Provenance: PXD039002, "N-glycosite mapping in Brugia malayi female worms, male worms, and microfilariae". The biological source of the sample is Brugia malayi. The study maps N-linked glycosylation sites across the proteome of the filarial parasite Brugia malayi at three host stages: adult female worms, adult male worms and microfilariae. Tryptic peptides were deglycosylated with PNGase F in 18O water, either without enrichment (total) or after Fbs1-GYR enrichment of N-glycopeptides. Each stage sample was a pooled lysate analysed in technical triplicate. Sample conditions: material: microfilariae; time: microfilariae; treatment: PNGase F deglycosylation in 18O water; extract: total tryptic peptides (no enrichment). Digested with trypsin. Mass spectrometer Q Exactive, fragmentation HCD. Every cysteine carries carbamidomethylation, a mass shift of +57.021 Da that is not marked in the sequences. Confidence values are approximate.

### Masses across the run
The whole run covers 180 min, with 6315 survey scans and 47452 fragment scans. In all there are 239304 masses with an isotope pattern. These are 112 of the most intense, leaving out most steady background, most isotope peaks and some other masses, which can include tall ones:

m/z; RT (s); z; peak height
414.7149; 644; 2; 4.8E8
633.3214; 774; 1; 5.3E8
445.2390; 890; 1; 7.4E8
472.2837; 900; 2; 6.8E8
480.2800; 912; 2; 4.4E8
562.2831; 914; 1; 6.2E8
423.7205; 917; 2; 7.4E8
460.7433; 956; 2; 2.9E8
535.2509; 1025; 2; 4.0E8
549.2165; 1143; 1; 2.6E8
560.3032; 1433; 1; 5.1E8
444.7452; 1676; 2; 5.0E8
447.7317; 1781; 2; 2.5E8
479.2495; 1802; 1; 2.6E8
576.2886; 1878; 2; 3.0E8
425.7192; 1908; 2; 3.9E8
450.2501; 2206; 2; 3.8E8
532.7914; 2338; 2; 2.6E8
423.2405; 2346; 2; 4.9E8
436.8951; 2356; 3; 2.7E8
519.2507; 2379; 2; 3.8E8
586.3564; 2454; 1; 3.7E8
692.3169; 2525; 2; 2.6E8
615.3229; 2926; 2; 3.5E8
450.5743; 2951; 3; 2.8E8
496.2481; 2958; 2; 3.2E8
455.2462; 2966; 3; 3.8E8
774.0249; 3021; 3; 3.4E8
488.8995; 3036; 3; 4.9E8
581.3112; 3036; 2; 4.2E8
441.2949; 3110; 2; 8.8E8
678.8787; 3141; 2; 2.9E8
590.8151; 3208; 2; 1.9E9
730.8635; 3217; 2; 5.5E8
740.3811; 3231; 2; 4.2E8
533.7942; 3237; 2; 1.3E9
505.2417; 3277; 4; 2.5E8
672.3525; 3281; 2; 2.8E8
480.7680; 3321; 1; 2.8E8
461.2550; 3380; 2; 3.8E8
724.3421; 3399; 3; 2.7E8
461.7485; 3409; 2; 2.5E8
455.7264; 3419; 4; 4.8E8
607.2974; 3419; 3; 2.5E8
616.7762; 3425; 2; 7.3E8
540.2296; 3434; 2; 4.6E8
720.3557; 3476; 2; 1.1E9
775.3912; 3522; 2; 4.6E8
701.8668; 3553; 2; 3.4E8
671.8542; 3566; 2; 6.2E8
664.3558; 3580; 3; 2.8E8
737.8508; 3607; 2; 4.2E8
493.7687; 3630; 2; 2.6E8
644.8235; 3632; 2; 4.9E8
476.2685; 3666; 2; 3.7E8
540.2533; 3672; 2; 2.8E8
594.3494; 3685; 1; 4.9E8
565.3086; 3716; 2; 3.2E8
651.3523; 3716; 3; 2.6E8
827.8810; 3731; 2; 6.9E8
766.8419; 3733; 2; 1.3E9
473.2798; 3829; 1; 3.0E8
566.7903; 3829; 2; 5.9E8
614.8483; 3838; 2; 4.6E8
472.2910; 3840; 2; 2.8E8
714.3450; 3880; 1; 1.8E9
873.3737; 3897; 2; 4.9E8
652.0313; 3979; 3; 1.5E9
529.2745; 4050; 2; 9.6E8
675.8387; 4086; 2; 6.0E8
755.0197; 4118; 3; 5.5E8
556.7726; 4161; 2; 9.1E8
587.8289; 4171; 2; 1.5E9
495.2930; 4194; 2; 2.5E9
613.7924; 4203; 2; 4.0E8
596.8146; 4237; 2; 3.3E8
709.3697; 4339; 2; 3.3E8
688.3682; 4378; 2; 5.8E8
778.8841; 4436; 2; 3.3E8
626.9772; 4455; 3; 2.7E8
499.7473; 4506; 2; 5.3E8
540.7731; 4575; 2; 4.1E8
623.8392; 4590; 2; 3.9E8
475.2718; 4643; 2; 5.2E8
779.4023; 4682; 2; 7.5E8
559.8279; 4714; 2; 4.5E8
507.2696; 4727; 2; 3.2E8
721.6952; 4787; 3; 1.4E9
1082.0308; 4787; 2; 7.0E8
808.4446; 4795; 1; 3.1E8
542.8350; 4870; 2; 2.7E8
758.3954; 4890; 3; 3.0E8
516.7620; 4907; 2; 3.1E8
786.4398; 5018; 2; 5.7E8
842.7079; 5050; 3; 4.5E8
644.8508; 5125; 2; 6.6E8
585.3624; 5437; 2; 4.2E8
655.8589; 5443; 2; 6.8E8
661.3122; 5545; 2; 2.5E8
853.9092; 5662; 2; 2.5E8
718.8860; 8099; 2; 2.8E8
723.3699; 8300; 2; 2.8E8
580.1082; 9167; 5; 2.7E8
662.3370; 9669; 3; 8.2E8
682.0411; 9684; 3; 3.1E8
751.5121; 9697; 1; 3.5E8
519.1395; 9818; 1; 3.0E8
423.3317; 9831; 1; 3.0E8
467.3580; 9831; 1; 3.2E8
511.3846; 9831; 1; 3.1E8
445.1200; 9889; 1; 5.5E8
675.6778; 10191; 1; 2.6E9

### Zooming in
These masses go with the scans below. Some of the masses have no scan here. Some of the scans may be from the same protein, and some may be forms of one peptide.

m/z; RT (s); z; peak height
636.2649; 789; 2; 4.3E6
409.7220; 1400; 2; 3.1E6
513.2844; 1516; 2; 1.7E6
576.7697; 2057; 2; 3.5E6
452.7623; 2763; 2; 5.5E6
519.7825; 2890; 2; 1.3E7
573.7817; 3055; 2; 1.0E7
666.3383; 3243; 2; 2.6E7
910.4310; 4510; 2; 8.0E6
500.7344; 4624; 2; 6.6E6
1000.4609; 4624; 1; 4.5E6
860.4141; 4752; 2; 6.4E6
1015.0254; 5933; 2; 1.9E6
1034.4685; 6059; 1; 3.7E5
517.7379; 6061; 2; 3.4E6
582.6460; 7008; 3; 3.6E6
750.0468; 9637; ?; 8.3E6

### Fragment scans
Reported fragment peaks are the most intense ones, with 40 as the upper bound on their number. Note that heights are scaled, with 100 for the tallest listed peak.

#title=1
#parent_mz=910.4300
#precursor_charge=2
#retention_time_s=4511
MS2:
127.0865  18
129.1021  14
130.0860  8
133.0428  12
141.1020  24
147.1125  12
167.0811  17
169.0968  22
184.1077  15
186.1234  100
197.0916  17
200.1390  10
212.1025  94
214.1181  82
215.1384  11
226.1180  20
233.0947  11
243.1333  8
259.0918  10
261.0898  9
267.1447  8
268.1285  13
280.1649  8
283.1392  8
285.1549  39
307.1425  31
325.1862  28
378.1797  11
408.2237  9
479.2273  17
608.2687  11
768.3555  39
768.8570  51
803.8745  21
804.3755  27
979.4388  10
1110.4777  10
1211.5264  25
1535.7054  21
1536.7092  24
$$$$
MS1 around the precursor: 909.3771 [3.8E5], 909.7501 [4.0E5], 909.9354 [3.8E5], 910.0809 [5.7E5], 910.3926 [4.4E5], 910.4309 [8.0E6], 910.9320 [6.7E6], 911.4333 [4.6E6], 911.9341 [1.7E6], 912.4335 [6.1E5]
Candidate sequences:
  NVAPNITMEEIETACK, probability 99%
From: Serrate RNA effector molecule homolog (Bm3078, A0A4E9F7N9)
Peak identities:
* 147.11 = y(1)
* 307.14 = y(2)
* 378.18 = y(3)
* 479.23 = y(4)
* 608.27 = y(5)
* 979.44 = y(8)
* 1110.48 = y(9)
* 1211.53 = y(10)
* 1535.71 = y(13)
* 768.36 = y(13)^2
* 803.87 = y(14)^2
* 214.12 = b(2)
* 285.15 = b(3)
* 129.10 = y(1)-H2O
* 130.09 = y(1)-NH3
* 197.09 = b(2)-NH3
* 267.14 = b(3)-H2O
* 268.13 = b(3)-NH3
* 186.12 = a(2)
* 141.10 = int(AP-CO)
* 169.10 = int(AP)
* 184.11 = int(PN-CO)
* 212.10 = int(PN)
* 215.14 = int(IT)
* 233.09 = int(TM)
* 243.13 = int(EI)
* 259.09 = int(EE)
* 261.09 = int(ME)
* 283.14 = int(APN)
* 325.19 = int(PNI)
* 133.04 = imm(C(cam))
* 768.86 = y(13)^2+i
* 804.38 = y(14)^2+i
* 1536.71 = y(13)+i

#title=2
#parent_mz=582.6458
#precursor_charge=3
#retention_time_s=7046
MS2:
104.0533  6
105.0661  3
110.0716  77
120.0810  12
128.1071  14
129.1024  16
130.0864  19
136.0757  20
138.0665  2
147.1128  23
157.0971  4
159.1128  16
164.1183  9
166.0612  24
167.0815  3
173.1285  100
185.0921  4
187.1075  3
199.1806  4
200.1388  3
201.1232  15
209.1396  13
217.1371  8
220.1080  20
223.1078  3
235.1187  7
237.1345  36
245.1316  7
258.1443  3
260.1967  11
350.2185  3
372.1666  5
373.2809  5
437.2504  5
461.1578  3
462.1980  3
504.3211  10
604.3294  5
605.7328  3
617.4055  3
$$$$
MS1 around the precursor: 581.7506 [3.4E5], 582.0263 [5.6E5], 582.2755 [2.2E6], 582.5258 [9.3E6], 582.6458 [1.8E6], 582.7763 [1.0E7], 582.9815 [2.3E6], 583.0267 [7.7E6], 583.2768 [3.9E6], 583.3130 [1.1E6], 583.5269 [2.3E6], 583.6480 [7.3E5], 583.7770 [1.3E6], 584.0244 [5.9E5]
Candidate sequences:
  SVYAHFPINISLQEK, probability 60%
From: Large ribosomal subunit protein uL6 (Bma-rpl-9, A0A1U7F457), if the peptide is right
Peak identities:
* 147.11 = y(1)
* 604.33 = y(5)
* 187.11 = b(2)
* 129.10 = y(1)-H2O
* 130.09 = y(1)-NH3
* 258.14 = y(2)-H2O
* 159.11 = a(2)
* 372.17 = int(YAH)
* 110.07 = imm(H)
* 120.08 = imm(F)
* 136.08 = imm(Y)

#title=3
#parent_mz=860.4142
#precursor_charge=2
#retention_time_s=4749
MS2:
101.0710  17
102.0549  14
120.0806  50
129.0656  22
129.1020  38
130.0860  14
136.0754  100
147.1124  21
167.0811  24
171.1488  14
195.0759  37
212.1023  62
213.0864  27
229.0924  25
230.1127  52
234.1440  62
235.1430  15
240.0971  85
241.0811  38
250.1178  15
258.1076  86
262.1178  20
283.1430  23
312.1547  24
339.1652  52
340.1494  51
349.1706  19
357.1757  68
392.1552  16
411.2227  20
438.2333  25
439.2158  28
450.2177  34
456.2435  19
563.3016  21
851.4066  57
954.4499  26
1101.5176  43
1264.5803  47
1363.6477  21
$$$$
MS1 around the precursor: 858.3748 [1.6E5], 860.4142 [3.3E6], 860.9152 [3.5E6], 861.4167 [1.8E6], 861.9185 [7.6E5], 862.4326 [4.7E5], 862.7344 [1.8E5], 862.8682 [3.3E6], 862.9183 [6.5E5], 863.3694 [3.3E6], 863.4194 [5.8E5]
Candidate sequences:
  QEVVYFNNYLTDSK, probability 99%
From: Serrate RNA effector molecule homolog (Bm3078, A0A4E9F7N9)
Peak identities:
* 147.11 = y(1)
* 234.14 = y(2)
* 349.17 = y(3)
* 450.22 = y(4)
* 563.30 = y(5)
* 954.45 = y(8)
* 1101.52 = y(9)
* 1264.58 = y(10)
* 1363.65 = y(11)
* 258.11 = b(2)
* 357.18 = b(3)
* 456.24 = b(4)
* 129.10 = y(1)-H2O
* 130.09 = y(1)-NH3
* 240.10 = b(2)-H2O
* 241.08 = b(2)-NH3
* 339.17 = b(3)-H2O
* 340.15 = b(3)-NH3
* 438.23 = b(4)-H2O
* 439.22 = b(4)-NH3
* 101.07 = a(1)
* 230.11 = a(2)
* 851.41 = parent-H2O^2
* 229.09 = int(NN)
* 262.12 = int(FN)
* 392.16 = int(NNY)
* 102.05 = imm(E)
* 120.08 = imm(F)
* 136.08 = imm(Y)

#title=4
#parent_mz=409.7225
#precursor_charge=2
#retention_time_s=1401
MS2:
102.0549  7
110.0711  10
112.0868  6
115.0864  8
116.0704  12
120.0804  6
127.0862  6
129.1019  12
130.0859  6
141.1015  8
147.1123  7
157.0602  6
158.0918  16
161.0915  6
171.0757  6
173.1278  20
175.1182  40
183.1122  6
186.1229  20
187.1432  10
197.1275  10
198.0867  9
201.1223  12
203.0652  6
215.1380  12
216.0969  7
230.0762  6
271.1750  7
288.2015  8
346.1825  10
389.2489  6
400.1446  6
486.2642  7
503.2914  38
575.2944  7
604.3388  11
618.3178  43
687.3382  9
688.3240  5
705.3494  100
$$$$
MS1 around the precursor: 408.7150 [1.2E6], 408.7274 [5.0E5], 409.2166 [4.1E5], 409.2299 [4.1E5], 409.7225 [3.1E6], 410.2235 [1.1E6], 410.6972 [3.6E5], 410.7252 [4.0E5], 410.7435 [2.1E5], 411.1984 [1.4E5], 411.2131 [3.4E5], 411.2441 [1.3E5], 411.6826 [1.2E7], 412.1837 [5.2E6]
Candidate sequences:
  ISDNTIR, probability 99%
From: Large ribosomal subunit protein uL6 (Bma-rpl-9, A0A1U7F457)
Peak identities:
* 175.12 = y(1)
* 288.20 = y(2)
* 389.25 = y(3)
* 503.29 = y(4)
* 618.32 = y(5)
* 705.35 = y(6)
* 201.12 = b(2)
* 158.09 = y(1)-NH3
* 271.18 = y(2)-NH3
* 486.26 = y(4)-NH3
* 687.34 = y(6)-H2O
* 688.32 = y(6)-NH3
* 183.11 = b(2)-H2O
* 173.13 = a(2)
* 187.14 = int(TI-CO)
* 197.13 = int(TI-H2O)
* 198.09 = int(NT-H2O)
* 203.07 = int(SD)
* 215.14 = int(TI)
* 216.10 = int(NT)
* 230.08 = int(DN)
* 112.09 = imm(R-NH3)

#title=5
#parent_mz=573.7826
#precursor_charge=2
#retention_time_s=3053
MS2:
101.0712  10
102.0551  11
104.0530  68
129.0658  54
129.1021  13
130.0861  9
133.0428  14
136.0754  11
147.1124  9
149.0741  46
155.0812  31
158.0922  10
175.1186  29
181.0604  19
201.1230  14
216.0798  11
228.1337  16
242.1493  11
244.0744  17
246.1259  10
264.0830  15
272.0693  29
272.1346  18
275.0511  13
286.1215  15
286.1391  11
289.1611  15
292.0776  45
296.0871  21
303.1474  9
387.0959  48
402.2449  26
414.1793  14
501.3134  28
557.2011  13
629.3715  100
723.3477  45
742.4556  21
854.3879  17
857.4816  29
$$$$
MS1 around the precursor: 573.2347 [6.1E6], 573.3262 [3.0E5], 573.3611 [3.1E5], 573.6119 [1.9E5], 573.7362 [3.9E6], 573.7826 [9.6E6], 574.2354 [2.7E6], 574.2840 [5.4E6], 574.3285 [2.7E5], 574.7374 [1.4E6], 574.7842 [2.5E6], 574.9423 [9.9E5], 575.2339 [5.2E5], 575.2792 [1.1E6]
Candidate sequences:
  ECDLGAVINR, probability 99%
From: Serrate RNA effector molecule homolog (Bm3078, A0A4E9F7N9)
Peak identities:
* 175.12 = y(1)
* 289.16 = y(2)
* 402.24 = y(3)
* 501.31 = y(4)
* 629.37 = y(6)
* 742.46 = y(7)
* 857.48 = y(8)
* 158.09 = y(1)-NH3
* 272.13 = y(2)-NH3
* 272.07 = b(2)-H2O
* 387.10 = b(3)-H2O
* 557.20 = b(5)-H2O
* 102.06 = a(1)
* 228.13 = int(GAV)
* 242.15 = int(LGA)
* 286.14 = int(DLG)
* 133.04 = imm(C(cam))

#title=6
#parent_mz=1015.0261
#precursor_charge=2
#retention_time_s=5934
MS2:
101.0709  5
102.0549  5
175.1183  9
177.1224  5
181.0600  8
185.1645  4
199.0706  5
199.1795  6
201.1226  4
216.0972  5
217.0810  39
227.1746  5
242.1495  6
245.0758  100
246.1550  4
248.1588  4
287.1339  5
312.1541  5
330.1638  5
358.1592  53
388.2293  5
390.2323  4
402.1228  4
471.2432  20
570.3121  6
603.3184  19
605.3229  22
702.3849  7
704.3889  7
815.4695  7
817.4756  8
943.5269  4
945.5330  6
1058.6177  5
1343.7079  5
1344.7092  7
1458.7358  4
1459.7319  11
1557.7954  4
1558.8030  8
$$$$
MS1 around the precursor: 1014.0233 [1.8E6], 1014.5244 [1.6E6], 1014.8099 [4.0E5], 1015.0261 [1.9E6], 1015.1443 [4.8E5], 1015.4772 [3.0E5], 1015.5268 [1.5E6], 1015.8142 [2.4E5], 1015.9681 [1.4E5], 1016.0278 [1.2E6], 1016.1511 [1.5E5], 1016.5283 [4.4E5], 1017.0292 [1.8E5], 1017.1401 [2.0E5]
Candidate sequences:
  DELIVDGNDLQLVSQAAAR with an M+2 precursor, probability 85%
  DELIVDGN[Deamidated]DLQLVSQAAAR with an M+1 precursor, probability 10%
From: Large ribosomal subunit protein uL6 (Bma-rpl-9, A0A1U7F457)
Peak identities (best match):
* 175.12 = y(1)
* 246.16 = y(2)
* 388.23 = y(4)
* 603.32 = y(6)
* 702.38 = y(7)
* 815.47 = y(8)
* 943.53 = y(9)
* 245.08 = b(2)
* 358.16 = b(3)
* 471.24 = b(4)
* 570.31 = b(5)
* 217.08 = a(2)
* 330.16 = a(3)
* 199.18 = int(LI-CO)
* 216.10 = int(SQ)
* 227.17 = int(LI)
* 242.15 = int(LQ)
* 287.13 = int(SQA)
* 402.12 = int(DGND)
* 101.07 = imm(Q)
* 102.05 = imm(E)

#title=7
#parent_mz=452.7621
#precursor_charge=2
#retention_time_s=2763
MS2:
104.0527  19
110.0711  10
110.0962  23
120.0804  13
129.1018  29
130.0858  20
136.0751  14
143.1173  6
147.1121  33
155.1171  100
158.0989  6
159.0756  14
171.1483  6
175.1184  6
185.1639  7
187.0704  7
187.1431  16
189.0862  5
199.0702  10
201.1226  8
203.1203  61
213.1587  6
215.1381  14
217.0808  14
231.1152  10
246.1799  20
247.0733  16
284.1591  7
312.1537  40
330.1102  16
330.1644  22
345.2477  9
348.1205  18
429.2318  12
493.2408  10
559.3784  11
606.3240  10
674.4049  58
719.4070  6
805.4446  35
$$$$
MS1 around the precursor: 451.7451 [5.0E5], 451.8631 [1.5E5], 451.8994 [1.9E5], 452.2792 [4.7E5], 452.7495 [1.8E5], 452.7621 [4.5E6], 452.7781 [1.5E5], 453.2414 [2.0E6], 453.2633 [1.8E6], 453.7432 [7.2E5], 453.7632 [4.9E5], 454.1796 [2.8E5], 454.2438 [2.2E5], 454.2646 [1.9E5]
Candidate sequences:
  VMDTLVVK, probability 99%
From: Serrate RNA effector molecule homolog (Bm3078, A0A4E9F7N9)
Peak identities:
* 147.11 = y(1)
* 246.18 = y(2)
* 345.25 = y(3)
* 559.38 = y(5)
* 674.40 = y(6)
* 805.44 = y(7)
* 231.12 = b(2)
* 129.10 = y(1)-H2O
* 130.09 = y(1)-NH3
* 203.12 = a(2)
* 312.15 = int(DTL-H2O)
* 330.11 = int(MDT-H2O)
* 330.16 = int(DTL)
* 348.12 = int(MDT)
* 429.23 = int(DTLV)
* 104.05 = imm(M)

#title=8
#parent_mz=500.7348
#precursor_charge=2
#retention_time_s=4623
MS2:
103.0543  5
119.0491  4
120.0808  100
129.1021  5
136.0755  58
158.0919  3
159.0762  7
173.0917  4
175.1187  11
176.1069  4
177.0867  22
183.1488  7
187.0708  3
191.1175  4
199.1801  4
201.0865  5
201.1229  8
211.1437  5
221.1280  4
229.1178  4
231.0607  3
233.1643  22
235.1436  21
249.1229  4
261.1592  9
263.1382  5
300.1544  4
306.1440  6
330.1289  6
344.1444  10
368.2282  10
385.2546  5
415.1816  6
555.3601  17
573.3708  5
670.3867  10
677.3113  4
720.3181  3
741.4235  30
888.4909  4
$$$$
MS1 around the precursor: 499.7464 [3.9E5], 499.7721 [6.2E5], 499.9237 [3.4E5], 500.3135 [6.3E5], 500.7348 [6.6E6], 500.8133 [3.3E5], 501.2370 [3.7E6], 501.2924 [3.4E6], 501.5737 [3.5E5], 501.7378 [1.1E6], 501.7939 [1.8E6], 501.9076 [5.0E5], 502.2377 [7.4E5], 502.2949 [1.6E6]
Candidate sequences:
  YVDDLAFTG, probability 90%
From: Complex III subunit 9 (Bm1061, A0A0K0INV2)
Peak identities:
* 177.09 = y(2)
* 263.14 = b(2)
* 677.31 = b(6)
* 159.08 = y(2)-H2O
* 306.14 = y(3)-H2O
* 720.32 = y(7)-H2O
* 235.14 = a(2)
* 201.12 = int(DL-CO)
* 221.13 = int(FT-CO)
* 229.12 = int(DL)
* 231.06 = int(DD)
* 249.12 = int(FT)
* 300.15 = int(DLA)
* 330.13 = int(VDD)
* 344.14 = int(DDL)
* 415.18 = int(DDLA)
* 120.08 = imm(F)
* 136.08 = imm(Y)

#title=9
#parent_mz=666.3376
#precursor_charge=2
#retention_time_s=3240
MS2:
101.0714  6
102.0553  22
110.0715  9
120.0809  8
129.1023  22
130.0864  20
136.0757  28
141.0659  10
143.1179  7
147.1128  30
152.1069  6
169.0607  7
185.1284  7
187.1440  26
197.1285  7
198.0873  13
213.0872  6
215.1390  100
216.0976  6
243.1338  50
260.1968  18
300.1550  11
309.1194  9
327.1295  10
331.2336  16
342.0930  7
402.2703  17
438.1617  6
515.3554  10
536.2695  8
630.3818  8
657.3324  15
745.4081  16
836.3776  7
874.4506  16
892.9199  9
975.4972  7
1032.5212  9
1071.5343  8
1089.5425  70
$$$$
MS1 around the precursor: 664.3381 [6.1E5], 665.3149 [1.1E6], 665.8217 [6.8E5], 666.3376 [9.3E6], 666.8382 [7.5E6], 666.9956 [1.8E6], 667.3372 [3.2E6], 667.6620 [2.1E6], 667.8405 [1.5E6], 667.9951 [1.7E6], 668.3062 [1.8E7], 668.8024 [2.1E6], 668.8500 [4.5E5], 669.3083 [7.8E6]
Candidate sequences:
  LEGGTEDDIAALK, probability 99%
From: Serrate RNA effector molecule homolog (Bm3078, A0A4E9F7N9)
Peak identities:
* 147.11 = y(1)
* 260.20 = y(2)
* 331.23 = y(3)
* 402.27 = y(4)
* 515.36 = y(5)
* 630.38 = y(6)
* 745.41 = y(7)
* 874.45 = y(8)
* 975.50 = y(9)
* 1032.52 = y(10)
* 1089.54 = y(11)
* 243.13 = b(2)
* 300.16 = b(3)
* 129.10 = y(1)-H2O
* 130.09 = y(1)-NH3
* 1071.53 = y(11)-H2O
* 536.27 = y(11)-H2O^2
* 215.14 = a(2)
* 657.33 = parent-H2O^2
* 185.13 = int(IA)
* 198.09 = int(GGT-H2O)
* 216.10 = int(GGT)
* 102.06 = imm(E)

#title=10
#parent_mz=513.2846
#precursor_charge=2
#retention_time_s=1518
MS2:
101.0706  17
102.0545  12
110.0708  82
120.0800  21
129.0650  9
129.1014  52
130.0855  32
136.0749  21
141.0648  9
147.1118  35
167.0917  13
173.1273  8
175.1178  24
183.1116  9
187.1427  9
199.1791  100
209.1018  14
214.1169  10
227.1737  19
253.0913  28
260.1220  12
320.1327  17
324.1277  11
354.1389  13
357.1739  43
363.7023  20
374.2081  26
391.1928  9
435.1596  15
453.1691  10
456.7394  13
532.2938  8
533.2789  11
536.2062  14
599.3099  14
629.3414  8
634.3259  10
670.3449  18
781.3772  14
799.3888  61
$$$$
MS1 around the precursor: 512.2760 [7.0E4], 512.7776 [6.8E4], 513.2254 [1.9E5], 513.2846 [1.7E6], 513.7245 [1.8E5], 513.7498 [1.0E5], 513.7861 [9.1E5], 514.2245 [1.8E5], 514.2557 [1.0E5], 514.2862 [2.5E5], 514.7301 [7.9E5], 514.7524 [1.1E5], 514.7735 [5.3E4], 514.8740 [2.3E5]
Candidate sequences:
  LIEAHDTVK, probability 99%
From: Large ribosomal subunit protein uL6 (Bma-rpl-9, A0A1U7F457)
Peak identities:
* 147.11 = y(1)
* 599.31 = y(5)
* 670.34 = y(6)
* 799.39 = y(7)
* 456.74 = y(8)^2
* 227.17 = b(2)
* 129.10 = y(1)-H2O
* 130.09 = y(1)-NH3
* 781.38 = y(7)-H2O
* 391.19 = y(7)-H2O^2
* 199.18 = a(2)
* 209.10 = int(AH)
* 253.09 = int(HD)
* 324.13 = int(AHD)
* 354.14 = int(HDT)
* 453.17 = int(EAHD)
* 102.05 = imm(E)
* 110.07 = imm(H)

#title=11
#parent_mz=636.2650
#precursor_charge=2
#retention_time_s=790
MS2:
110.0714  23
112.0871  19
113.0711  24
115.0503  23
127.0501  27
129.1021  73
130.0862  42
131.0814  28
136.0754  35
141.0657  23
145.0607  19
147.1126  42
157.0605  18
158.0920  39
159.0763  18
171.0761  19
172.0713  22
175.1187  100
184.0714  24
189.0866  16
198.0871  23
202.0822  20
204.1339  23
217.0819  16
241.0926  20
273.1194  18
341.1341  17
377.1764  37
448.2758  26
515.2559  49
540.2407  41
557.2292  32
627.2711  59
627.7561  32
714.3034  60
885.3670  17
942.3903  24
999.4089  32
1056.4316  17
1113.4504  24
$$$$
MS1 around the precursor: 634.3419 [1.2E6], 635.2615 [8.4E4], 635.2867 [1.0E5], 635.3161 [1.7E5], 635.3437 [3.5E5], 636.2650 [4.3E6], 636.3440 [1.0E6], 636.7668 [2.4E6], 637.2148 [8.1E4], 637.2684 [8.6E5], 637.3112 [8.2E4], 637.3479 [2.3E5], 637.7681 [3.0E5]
Candidate sequences:
  ASGGGGGNSSYSDR, probability 99%
From: Serrate RNA effector molecule homolog (Bm3078, A0A4E9F7N9)
Peak identities:
* 175.12 = y(1)
* 377.18 = y(3)
* 540.24 = y(4)
* 627.27 = y(5)
* 714.30 = y(6)
* 885.37 = y(8)
* 942.39 = y(9)
* 999.41 = y(10)
* 1056.43 = y(11)
* 1113.45 = y(12)
* 557.23 = y(12)^2
* 159.08 = b(2)
* 273.12 = b(4)
* 158.09 = y(1)-NH3
* 141.07 = b(2)-H2O
* 198.09 = b(3)-H2O
* 131.08 = a(2)
* 627.76 = parent-NH3^2
* 115.05 = int(GG)
* 127.05 = int(SG-H2O)
* 145.06 = int(SG)
* 172.07 = int(GN)
* 184.07 = int(NS-H2O)
* 202.08 = int(NS)
* 112.09 = imm(R-NH3)
* 136.08 = imm(Y)

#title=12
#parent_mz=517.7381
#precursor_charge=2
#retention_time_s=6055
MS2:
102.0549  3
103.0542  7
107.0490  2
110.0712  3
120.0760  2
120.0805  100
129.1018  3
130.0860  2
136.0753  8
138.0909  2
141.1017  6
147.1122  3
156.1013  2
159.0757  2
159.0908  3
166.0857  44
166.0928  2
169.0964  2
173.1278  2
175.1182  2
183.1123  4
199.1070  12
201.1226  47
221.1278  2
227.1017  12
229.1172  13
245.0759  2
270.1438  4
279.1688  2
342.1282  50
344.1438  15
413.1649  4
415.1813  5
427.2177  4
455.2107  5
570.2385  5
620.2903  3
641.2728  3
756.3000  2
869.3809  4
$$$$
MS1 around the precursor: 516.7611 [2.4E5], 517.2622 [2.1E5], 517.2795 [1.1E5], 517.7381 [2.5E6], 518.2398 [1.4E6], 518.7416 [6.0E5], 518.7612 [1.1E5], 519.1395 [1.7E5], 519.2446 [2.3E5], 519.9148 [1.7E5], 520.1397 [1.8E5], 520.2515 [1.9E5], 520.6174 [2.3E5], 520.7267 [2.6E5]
Candidate sequences:
  DLDAPEDIF, probability 99%
From: Serrate RNA effector molecule homolog (Bm3078, A0A4E9F7N9)
Peak identities:
* 166.09 = y(1)
* 279.17 = y(2)
* 620.29 = y(5)
* 229.12 = b(2)
* 344.14 = b(3)
* 415.18 = b(4)
* 641.27 = b(6)
* 756.30 = b(7)
* 869.38 = b(8)
* 201.12 = a(2)
* 141.10 = int(AP-CO)
* 169.10 = int(AP)
* 199.11 = int(PE-CO)
* 227.10 = int(PE)
* 245.08 = int(ED)
* 342.13 = int(PED)
* 413.16 = int(DAPE)
* 455.21 = int(PEDI)
* 102.05 = imm(E)
* 120.08 = imm(F)

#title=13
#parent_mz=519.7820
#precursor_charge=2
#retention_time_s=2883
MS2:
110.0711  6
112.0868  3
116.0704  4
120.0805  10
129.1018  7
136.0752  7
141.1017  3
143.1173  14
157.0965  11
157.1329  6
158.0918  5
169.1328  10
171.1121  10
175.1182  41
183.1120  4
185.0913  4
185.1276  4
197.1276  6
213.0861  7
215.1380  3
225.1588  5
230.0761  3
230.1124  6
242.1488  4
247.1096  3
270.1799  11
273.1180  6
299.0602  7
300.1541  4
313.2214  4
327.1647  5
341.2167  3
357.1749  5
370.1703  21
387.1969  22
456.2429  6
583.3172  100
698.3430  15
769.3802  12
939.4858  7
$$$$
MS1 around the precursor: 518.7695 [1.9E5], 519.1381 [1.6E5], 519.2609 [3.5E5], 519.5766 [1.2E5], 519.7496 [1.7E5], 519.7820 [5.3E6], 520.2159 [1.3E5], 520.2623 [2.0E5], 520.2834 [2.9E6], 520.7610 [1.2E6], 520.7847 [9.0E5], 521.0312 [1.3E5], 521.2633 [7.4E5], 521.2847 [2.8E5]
Candidate sequences:
  VGLADPVPDR, probability 99%
From: Serrate RNA effector molecule homolog (Bm3078, A0A4E9F7N9)
Peak identities:
* 175.12 = y(1)
* 387.20 = y(3)
* 583.32 = y(5)
* 698.34 = y(6)
* 769.38 = y(7)
* 939.49 = y(9)
* 157.10 = b(2)
* 270.18 = b(3)
* 341.22 = b(4)
* 456.24 = b(5)
* 158.09 = y(1)-NH3
* 273.12 = y(2)-NH3
* 370.17 = y(3)-NH3
* 129.10 = a(2)
* 313.22 = a(4)
* 143.12 = int(GL-CO)
* 157.13 = int(LA-CO)
* 169.13 = int(PV-CO)
* 171.11 = int(GL)
* 185.09 = int(DP-CO)
* 185.13 = int(LA)
* 197.13 = int(PV)
* 213.09 = int(DP)
* 242.15 = int(GLA)
* 300.15 = int(LAD)
* 357.17 = int(GLAD)
* 112.09 = imm(R-NH3)

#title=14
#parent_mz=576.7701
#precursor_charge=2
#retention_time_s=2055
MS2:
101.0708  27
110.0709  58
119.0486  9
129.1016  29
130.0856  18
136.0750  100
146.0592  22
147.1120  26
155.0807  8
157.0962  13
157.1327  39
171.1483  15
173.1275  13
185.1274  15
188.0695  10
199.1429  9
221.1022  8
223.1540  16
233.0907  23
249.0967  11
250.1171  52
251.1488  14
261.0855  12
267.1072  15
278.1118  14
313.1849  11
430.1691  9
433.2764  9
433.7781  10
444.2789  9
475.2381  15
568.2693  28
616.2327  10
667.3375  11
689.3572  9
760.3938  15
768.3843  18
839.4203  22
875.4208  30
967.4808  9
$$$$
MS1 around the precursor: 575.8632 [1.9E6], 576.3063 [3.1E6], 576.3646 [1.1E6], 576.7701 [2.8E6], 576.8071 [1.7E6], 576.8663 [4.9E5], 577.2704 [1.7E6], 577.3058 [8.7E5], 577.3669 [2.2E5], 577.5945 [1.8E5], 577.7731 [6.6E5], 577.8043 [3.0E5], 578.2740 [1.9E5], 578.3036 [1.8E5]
Candidate sequences:
  NYDAYEHIK, probability 99%
From: COX6C domain-containing protein (Bm1698, A0A4E9FIS2)
Peak identities:
* 147.11 = y(1)
* 689.36 = y(5)
* 760.39 = y(6)
* 875.42 = y(7)
* 278.11 = b(2)
* 129.10 = y(1)-H2O
* 130.09 = y(1)-NH3
* 261.09 = b(2)-NH3
* 250.12 = a(2)
* 223.15 = int(HI-CO)
* 249.10 = int(EH-H2O)
* 251.15 = int(HI)
* 267.11 = int(EH)
* 430.17 = int(YEH)
* 110.07 = imm(H)
* 136.08 = imm(Y)
Another precursor seems to contribute: ALQATVGNSYK (2+), giving b(2) 185.13, b(3) 313.18, y(5) 568.27, y(6) 667.34, y(7) 768.38, y(8) 839.42, y(9) 967.48

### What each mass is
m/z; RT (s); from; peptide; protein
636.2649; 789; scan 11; ASGGGGGNSSYSDR; Serrate RNA effector molecule homolog (A0A4E9F7N9)
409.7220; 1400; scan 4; ISDNTIR; Bma-rpl-9
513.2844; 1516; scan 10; LIEAHDTVK; Bma-rpl-9
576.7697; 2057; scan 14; NYDAYEHIK; COX6C domain-containing protein (A0A4E9FIS2)
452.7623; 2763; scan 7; VMDTLVVK; Serrate RNA effector molecule homolog (A0A4E9F7N9)
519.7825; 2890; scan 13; VGLADPVPDR; Serrate RNA effector molecule homolog (A0A4E9F7N9)
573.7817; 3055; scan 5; ECDLGAVINR; Serrate RNA effector molecule homolog (A0A4E9F7N9)
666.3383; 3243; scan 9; LEGGTEDDIAALK; Serrate RNA effector molecule homolog (A0A4E9F7N9)
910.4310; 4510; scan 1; NVAPNITMEEIETACK; Serrate RNA effector molecule homolog (A0A4E9F7N9)
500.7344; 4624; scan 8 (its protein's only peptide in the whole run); YVDDLAFTG; Complex III subunit 9 (A0A0K0INV2) (rests on one peptide)
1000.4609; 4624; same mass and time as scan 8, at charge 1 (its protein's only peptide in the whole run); YVDDLAFTG; Complex III subunit 9 (A0A0K0INV2) (rests on one peptide)
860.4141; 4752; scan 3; QEVVYFNNYLTDSK; Serrate RNA effector molecule homolog (A0A4E9F7N9)
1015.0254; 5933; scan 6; DELIVDGNDLQLVSQAAAR with an M+2 precursor; Bma-rpl-9
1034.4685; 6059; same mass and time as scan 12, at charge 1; DLDAPEDIF; Serrate RNA effector molecule homolog (A0A4E9F7N9)
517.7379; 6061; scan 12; DLDAPEDIF; Serrate RNA effector molecule homolog (A0A4E9F7N9)
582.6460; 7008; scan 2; SVYAHFPINISLQEK (uncertain); Bma-rpl-9, if the peptide is right
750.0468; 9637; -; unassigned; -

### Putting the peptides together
- Scans 1, 3, 5, 7, 9, 11, 12 and 13: 8 peptides of Serrate RNA effector molecule homolog (Bm3078, A0A4E9F7N9). These scans cover residues 201-221, 314-329, 337-346, 376-385, 642-655, 692-705 and 758-766 of its 766 residues.
- Scans 4, 6 and 10: 3 peptides of Large ribosomal subunit protein uL6 (Bma-rpl-9, A0A1U7F457). These scans cover residues 3-11, 48-54 and 140-158 of its 188 residues. Scan 2 may belong here too.